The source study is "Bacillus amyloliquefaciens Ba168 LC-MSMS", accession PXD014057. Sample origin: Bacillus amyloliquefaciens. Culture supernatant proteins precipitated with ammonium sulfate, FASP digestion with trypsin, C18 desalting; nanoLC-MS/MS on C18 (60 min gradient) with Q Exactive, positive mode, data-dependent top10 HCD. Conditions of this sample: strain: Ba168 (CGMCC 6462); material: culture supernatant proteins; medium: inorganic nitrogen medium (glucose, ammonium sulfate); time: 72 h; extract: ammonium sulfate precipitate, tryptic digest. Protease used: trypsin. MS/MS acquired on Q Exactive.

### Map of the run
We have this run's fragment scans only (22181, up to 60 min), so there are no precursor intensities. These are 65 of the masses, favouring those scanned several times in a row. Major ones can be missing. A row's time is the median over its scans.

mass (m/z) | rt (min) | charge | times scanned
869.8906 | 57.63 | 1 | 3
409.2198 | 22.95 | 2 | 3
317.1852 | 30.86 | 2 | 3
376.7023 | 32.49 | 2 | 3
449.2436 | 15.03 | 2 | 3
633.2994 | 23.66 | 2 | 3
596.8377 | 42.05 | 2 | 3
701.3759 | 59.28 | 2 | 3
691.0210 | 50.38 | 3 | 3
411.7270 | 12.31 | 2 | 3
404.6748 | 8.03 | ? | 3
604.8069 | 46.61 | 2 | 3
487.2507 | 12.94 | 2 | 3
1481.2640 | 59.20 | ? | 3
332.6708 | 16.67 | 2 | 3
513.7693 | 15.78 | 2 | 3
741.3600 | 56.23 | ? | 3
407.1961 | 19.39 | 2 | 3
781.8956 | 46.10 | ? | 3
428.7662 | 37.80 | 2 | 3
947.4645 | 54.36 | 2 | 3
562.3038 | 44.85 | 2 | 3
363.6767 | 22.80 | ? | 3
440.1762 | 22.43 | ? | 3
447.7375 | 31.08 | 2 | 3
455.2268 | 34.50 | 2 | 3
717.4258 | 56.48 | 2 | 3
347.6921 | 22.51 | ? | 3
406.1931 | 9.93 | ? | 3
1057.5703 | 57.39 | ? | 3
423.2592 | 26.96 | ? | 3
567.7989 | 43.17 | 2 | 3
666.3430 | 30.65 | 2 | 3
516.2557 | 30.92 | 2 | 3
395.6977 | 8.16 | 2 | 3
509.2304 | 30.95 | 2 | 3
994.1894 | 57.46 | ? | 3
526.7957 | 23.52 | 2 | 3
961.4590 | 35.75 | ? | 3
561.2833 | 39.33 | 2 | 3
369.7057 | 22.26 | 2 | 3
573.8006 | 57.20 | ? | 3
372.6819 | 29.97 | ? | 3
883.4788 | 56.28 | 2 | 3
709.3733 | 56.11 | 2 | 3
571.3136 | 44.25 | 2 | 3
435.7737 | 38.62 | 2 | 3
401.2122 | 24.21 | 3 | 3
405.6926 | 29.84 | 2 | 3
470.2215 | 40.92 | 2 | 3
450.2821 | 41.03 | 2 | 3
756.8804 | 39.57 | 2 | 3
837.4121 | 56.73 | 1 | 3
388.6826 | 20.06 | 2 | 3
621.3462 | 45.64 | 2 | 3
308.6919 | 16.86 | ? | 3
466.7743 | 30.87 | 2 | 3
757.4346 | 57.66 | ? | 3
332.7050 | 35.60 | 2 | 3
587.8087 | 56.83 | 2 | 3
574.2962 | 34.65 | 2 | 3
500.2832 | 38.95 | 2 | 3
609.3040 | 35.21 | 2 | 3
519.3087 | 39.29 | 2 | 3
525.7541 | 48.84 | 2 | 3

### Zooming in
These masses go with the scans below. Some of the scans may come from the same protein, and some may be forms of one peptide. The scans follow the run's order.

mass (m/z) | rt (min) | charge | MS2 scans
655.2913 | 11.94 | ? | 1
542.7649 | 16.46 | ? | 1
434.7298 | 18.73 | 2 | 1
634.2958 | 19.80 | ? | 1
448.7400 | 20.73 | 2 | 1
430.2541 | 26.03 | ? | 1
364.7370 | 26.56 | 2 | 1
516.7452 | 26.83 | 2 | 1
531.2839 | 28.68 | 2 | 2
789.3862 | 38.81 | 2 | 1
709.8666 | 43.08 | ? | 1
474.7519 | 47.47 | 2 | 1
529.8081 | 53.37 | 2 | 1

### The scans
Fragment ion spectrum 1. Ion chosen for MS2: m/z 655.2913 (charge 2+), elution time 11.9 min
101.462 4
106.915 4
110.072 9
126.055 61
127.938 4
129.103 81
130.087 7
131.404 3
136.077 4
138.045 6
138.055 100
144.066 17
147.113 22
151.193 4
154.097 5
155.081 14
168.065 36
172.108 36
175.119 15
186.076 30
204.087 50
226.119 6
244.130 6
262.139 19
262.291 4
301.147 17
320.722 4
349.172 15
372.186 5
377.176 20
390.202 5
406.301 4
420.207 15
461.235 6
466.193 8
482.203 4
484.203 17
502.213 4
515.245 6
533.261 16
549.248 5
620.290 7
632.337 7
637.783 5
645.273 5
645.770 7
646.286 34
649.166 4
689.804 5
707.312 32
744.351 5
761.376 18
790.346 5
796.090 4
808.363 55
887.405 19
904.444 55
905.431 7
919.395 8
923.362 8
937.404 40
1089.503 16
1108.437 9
Top candidate: EDKETSAEASDK
ID confidence: 0.99
Runners-up: n/a
From: SpoIIIAH-like family protein (PV946_02250, A0AAP3YBD0)
Explained peaks: 147.113 [y1], 262.139 [y2], 349.172 [y3], 420.207 [y4], 549.248 [y5], 620.290 [y6], 707.312 [y7], 808.363 [y8], 937.404 [y9], 533.261 [y10²⁺], 502.213 [b4], 129.103 [y1-H2O], 130.087 [y1-NH3], 244.130 [y2-H2O], 790.346 [y8-H2O], 919.395 [y9-H2O], 484.203 [b4-H2O], 646.286 [precursor-H2O²⁺]

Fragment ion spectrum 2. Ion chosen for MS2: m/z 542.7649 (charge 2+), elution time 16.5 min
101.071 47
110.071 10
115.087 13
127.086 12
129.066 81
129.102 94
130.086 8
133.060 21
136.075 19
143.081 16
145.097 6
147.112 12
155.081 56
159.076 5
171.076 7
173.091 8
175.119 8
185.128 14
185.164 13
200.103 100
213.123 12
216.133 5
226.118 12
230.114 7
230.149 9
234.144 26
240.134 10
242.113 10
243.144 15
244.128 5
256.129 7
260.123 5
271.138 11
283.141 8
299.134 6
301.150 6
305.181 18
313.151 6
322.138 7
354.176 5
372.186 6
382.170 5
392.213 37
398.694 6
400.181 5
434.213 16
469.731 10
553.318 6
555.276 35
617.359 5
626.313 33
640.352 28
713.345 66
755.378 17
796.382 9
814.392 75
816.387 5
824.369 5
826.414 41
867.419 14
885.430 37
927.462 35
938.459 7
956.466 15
Top candidate: GAAATSAYSASK
ID confidence: 0.99
Runners-up: n/a
From: 3-ketoacyl-ACP reductase (PV946_00110, A0AAP3YB91)
Explained peaks: 147.112 [y1], 234.144 [y2], 305.181 [y3], 392.213 [y4], 555.276 [y5], 626.313 [y6], 713.345 [y7], 814.392 [y8], 885.430 [y9], 956.466 [y10], 129.066 [b2], 200.103 [b3], 271.138 [b4], 372.186 [b5], 129.102 [y1-H2O], 130.086 [y1-NH3], 216.133 [y2-H2O], 796.382 [y8-H2O], 398.694 [y8-H2O²⁺], 867.419 [y9-H2O], 434.213 [y9-H2O²⁺], 938.459 [y10-H2O], 469.731 [y10-H2O²⁺], 354.176 [b5-H2O], 101.071 [a2], 243.144 [a4], 115.087 [int AA-CO], 143.081 [int AA], 145.097 [int AT-CO], 155.081 [int AT-H2O], 159.076 [int SA], 173.091 [int AT], 226.118 [int AAT-H2O], 242.113 [int ATS-H2O], 244.128 [int AAT], 260.123 [int ATS], 322.138 [int SAY], 136.075 [Imm-Y]

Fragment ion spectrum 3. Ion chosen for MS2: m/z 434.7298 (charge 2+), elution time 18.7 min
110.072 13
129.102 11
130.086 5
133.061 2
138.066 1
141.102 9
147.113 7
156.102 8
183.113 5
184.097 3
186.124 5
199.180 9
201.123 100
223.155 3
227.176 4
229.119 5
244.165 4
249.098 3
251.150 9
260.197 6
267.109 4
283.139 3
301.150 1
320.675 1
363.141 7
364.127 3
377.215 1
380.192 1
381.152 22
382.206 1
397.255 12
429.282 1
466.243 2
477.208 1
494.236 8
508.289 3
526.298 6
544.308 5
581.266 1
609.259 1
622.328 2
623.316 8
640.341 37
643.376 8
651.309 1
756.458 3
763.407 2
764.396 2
Top candidate: DINEHLK
ID confidence: 0.99
Runners-up: n/a
From: RNA-binding protein S1 (BKP66_19320, A0A0D7XM78)
Explained peaks: 147.113 [y1], 260.197 [y2], 397.255 [y3], 526.298 [y4], 640.341 [y5], 320.675 [y5²⁺], 377.215 [y6²⁺], 229.119 [b2], 609.259 [b5], 129.102 [y1-H2O], 130.086 [y1-NH3], 508.289 [y4-H2O], 622.328 [y5-H2O], 623.316 [y5-NH3], 201.123 [a2], 581.266 [a5], 223.155 [int HL-CO], 249.098 [int EH-H2O], 251.150 [int HL], 267.109 [int EH], 363.141 [int NEH-H2O], 380.192 [int EHL], 381.152 [int NEH], 494.236 [int INEH], 110.072 [Imm-H]

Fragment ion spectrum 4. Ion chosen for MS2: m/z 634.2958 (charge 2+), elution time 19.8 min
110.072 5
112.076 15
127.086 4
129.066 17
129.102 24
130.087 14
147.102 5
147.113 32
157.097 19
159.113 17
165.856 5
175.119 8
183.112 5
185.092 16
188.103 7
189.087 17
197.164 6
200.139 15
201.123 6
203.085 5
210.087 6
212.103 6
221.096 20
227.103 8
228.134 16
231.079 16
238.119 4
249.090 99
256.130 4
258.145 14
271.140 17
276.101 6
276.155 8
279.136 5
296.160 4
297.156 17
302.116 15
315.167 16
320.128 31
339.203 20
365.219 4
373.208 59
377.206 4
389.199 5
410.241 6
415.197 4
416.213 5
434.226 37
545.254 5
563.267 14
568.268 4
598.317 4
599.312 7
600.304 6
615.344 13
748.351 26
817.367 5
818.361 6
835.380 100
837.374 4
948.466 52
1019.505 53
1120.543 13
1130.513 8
Top candidate: M(ox)TALSNAEGTEK
ID confidence: 0.99
Runners-up: n/a
From: SpoIIIAH-like family protein (PV946_02250, A0AAP3YBD0)
Explained peaks: 147.113 [y1], 276.155 [y2], 377.206 [y3], 434.226 [y4], 563.267 [y5], 748.351 [y7], 835.380 [y8], 948.466 [y9], 1019.505 [y10], 1120.543 [y11], 249.090 [b2], 320.128 [b3], 129.102 [y1-H2O], 130.087 [y1-NH3], 258.145 [y2-H2O], 416.213 [y4-H2O], 545.254 [y5-H2O], 817.367 [y8-H2O], 818.361 [y8-NH3], 185.092 [b2-CH4SO], 231.079 [b2-H2O], 256.130 [b3-CH4SO], 302.116 [b3-H2O], 415.197 [b4-H2O], 221.096 [a2], 183.112 [int LS-H2O], 201.123 [int LS], 297.156 [int LSN-H2O], 315.167 [int LSN], 373.208 [int TALS]

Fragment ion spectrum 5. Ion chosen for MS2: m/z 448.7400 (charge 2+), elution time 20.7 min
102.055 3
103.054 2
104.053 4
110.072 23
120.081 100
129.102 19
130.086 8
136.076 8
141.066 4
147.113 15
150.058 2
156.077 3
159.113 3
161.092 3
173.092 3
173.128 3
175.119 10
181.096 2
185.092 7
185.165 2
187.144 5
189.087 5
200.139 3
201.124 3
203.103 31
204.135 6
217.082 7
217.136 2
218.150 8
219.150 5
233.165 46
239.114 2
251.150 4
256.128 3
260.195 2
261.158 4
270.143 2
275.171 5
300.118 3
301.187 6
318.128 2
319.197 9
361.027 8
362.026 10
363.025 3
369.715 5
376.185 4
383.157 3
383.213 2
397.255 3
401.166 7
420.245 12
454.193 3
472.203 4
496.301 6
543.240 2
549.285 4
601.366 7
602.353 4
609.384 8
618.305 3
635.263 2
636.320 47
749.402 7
Top candidate: FISETTAK
ID confidence: 0.99
Runners-up: n/a
From: Menaquinol:cytochrome c reductase cytochrome c subunit (PV946_01230, A0AAP4DGM6)
Explained peaks: 147.113 [y1], 218.150 [y2], 319.197 [y3], 420.245 [y4], 549.285 [y5], 636.320 [y6], 749.402 [y7], 261.158 [b2], 129.102 [y1-H2O], 130.086 [y1-NH3], 200.139 [y2-H2O], 201.124 [y2-NH3], 301.187 [y3-H2O], 618.305 [y6-H2O], 233.165 [a2], 173.092 [int TA], 185.092 [int TT-H2O], 189.087 [int SE-CO], 203.103 [int TT], 217.082 [int SE], 300.118 [int SET-H2O], 318.128 [int SET], 102.055 [Imm-E], 120.081 [Imm-F]

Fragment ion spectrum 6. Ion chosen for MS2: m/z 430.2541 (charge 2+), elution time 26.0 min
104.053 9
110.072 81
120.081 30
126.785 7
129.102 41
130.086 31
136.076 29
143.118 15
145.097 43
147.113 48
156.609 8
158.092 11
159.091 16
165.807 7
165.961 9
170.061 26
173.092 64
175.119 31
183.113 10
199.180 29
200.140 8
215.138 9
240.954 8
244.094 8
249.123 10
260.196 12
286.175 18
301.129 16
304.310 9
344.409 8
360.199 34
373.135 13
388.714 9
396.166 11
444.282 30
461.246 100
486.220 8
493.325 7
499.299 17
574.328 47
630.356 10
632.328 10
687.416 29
Top candidate: TALITGAGR
ID confidence: 0.99
Runners-up: n/a
From: 3-ketoacyl-ACP reductase (PV946_00110, A0AAP3YB91)
Explained peaks: 175.119 [y1], 360.199 [y4], 461.246 [y5], 574.328 [y6], 687.416 [y7], 173.092 [b2], 286.175 [b3], 158.092 [y1-NH3], 145.097 [a2]

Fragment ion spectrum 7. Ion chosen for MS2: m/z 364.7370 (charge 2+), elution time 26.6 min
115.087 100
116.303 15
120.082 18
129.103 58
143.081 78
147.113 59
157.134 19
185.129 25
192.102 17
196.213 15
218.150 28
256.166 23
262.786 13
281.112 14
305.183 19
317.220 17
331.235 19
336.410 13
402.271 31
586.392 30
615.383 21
Top candidate: AAAIALAK
ID confidence: 0.99
Runners-up: n/a
From: 3-ketoacyl-ACP reductase (PV946_00110, A0AAP3YB91)
Explained peaks: 147.113 [y1], 218.150 [y2], 331.235 [y3], 402.271 [y4], 586.392 [y6], 143.081 [b2], 129.103 [y1-H2O], 115.087 [a2], 157.134 [int AI-CO], 185.129 [int AI], 256.166 [int AAI]

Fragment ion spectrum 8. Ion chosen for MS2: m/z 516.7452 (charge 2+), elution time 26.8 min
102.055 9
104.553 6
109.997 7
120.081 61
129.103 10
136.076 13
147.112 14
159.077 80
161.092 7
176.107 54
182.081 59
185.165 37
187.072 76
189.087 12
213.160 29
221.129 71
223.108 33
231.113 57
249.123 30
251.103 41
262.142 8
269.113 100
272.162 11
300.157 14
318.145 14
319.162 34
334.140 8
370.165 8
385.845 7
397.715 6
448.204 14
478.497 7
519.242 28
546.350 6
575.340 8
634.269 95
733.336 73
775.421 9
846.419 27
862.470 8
Top candidate: DALVDAEGDK
ID confidence: 0.99
Runners-up: n/a
From: SpoIIIAH-like family protein (PV946_02250, A0AAP3YBD0)
Explained peaks: 147.112 [y1], 262.142 [y2], 319.162 [y3], 448.204 [y4], 519.242 [y5], 634.269 [y6], 733.336 [y7], 846.419 [y8], 187.072 [b2], 300.157 [b3], 129.103 [y1-H2O], 159.077 [a2], 272.162 [a3], 102.055 [Imm-E]

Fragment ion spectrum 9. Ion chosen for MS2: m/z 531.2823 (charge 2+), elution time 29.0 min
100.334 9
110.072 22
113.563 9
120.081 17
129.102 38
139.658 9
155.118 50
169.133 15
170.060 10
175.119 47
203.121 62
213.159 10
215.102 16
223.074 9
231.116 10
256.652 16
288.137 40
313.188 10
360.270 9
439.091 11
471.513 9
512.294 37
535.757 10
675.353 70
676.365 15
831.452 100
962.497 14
Top candidate: VMGVYHVTR
ID confidence: 0.99
Runners-up: n/a
From: 3-ketoacyl-ACP reductase (PV946_00110, A0AAP3YB91)
Explained peaks: 175.119 [y1], 512.294 [y4], 256.652 [y4²⁺], 675.353 [y5], 831.452 [y7], 962.497 [y8], 231.116 [b2], 288.137 [b3], 203.121 [a2], 110.072 [Imm-H]

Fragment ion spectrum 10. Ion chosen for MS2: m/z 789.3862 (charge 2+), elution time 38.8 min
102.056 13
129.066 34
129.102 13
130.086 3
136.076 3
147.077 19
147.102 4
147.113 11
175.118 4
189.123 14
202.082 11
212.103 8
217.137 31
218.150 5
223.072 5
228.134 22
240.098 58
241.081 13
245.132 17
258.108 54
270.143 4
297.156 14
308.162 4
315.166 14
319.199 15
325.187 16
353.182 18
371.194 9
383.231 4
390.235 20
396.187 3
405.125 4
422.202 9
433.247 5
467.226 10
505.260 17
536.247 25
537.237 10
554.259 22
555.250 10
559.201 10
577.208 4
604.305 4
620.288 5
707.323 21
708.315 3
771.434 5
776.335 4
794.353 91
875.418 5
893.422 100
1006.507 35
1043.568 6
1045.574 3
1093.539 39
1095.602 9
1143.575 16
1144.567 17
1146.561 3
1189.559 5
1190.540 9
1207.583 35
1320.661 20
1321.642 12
Top candidate: EQLNSIVSSDDATAK
ID confidence: 0.99
Runners-up: n/a
From: SpoIIIAH-like family protein (PV946_02250, A0AAP3YBD0)
Explained peaks: 147.113 [y1], 218.150 [y2], 319.199 [y3], 390.235 [y4], 505.260 [y5], 620.288 [y6], 707.323 [y7], 794.353 [y8], 893.422 [y9], 1006.507 [y10], 1093.539 [y11], 1207.583 [y12], 1320.661 [y13], 258.108 [b2], 371.194 [b3], 129.102 [y1-H2O], 130.086 [y1-NH3], 776.335 [y8-H2O], 875.418 [y9-H2O], 240.098 [b2-H2O], 241.081 [b2-NH3], 353.182 [b3-H2O], 467.226 [b4-H2O], 554.259 [b5-H2O], 102.056 [a1], 202.082 [int NS], 228.134 [int LN], 297.156 [int LNS-H2O], 315.166 [int LNS], 405.125 [int SSDD]

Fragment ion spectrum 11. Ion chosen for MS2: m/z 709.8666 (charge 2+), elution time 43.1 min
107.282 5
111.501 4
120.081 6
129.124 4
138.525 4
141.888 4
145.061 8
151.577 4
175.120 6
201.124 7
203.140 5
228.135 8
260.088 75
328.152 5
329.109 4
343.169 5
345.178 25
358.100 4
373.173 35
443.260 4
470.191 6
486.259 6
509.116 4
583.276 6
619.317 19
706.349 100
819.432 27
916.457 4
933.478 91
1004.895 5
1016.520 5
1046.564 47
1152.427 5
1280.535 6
Top candidate: SGDIINISSTAGQR
ID confidence: 0.99
Runners-up: n/a
From: 3-ketoacyl-ACP reductase (PV946_00110, A0AAP3YB91)
Explained peaks: 175.120 [y1], 619.317 [y6], 706.349 [y7], 819.432 [y8], 933.478 [y9], 1046.564 [y10], 145.061 [b2], 260.088 [b3], 373.173 [b4], 486.259 [b5], 916.457 [y9-NH3], 583.276 [b6-NH3], 345.178 [a4], 201.124 [int IS], 228.135 [int IN]

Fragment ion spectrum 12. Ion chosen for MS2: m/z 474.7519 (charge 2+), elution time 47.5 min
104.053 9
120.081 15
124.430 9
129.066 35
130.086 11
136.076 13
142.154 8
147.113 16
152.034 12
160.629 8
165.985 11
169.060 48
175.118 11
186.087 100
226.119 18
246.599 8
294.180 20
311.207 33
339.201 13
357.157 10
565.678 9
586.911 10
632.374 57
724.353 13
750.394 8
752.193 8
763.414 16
Top candidate: GQMPAGIFK
ID confidence: 0.85
Runners-up: something else, 0.15
From: Menaquinol:cytochrome c reductase cytochrome c subunit (PV946_01230, A0AAP4DGM6)
Explained peaks: 147.113 [y1], 294.180 [y2], 632.374 [y6], 763.414 [y7], 186.087 [b2], 130.086 [y1-NH3], 169.060 [b2-NH3], 129.066 [int AG], 226.119 [int PAG], 339.201 [int PAGI], 357.157 [int QMP], 104.053 [Imm-M], 120.081 [Imm-F]

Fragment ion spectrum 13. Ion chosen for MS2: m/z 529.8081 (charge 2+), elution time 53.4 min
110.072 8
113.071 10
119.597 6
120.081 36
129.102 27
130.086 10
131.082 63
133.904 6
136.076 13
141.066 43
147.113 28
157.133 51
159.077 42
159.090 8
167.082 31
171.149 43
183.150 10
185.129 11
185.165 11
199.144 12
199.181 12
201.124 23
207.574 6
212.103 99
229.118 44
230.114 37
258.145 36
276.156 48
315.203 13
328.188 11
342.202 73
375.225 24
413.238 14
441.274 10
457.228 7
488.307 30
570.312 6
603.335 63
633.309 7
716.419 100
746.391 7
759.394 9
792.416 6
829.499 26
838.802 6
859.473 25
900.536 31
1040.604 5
Top candidate: ASAIIDLVEK
ID confidence: 0.99
Runners-up: n/a
From: SpoIIIAH-like family protein (PV946_02250, A0AAP3YBD0)
Explained peaks: 147.113 [y1], 276.156 [y2], 375.225 [y3], 488.307 [y4], 603.335 [y5], 716.419 [y6], 829.499 [y7], 900.536 [y8], 159.077 [b2], 230.114 [b3], 129.102 [y1-H2O], 130.086 [y1-NH3], 258.145 [y2-H2O], 141.066 [b2-H2O], 212.103 [b3-H2O], 131.082 [a2], 157.133 [int AI-CO], 185.129 [int AI], 201.124 [int ID-CO], 229.118 [int ID], 328.188 [int DLV], 342.202 [int IID], 413.238 [int AIID], 441.274 [int IDLV], 457.228 [int DLVE]

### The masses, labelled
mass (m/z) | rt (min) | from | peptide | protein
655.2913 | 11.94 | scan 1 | EDKETSAEASDK | SpoIIIAH-like family protein (A0AAP3YBD0)
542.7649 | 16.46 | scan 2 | GAAATSAYSASK | 3-ketoacyl-ACP reductase (A0AAP3YB91)
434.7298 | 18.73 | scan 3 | DINEHLK | RNA-binding protein S1 (A0A0D7XM78)
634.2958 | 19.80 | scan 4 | M(ox)TALSNAEGTEK | SpoIIIAH-like family protein (A0AAP3YBD0)
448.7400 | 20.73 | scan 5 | FISETTAK | Menaquinol:cytochrome c reductase cytochrome c subunit (A0AAP4DGM6)
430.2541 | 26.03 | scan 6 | TALITGAGR | 3-ketoacyl-ACP reductase (A0AAP3YB91)
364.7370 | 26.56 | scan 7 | AAAIALAK | 3-ketoacyl-ACP reductase (A0AAP3YB91)
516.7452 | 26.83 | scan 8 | DALVDAEGDK | SpoIIIAH-like family protein (A0AAP3YBD0)
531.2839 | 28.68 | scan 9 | VMGVYHVTR | 3-ketoacyl-ACP reductase (A0AAP3YB91)
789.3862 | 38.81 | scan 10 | EQLNSIVSSDDATAK | SpoIIIAH-like family protein (A0AAP3YBD0)
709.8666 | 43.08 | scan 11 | SGDIINISSTAGQR | 3-ketoacyl-ACP reductase (A0AAP3YB91)
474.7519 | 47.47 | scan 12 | GQMPAGIFK | Menaquinol:cytochrome c reductase cytochrome c subunit (A0AAP4DGM6)
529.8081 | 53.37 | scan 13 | ASAIIDLVEK | SpoIIIAH-like family protein (A0AAP3YBD0)

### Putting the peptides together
- Scans 1, 4, 8, 10 and 13: 5 peptides of SpoIIIAH-like family protein (PV946_02250, A0AAP3YBD0). These scans cover residues 79-90, 120-134, 143-154, 167-176 and 191-200 of its 216 residues.
- Scans 2, 6, 7, 9 and 11: 5 peptides of 3-ketoacyl-ACP reductase (PV946_00110, A0AAP3YB91). These scans cover residues 8-16, 21-28, 115-123 and 134-159 of its 238 residues.
- Scans 5 and 12: 2 peptides of Menaquinol:cytochrome c reductase cytochrome c subunit (PV946_01230, A0AAP4DGM6). These scans cover residues 228-236 and 248-255 of its 255 residues.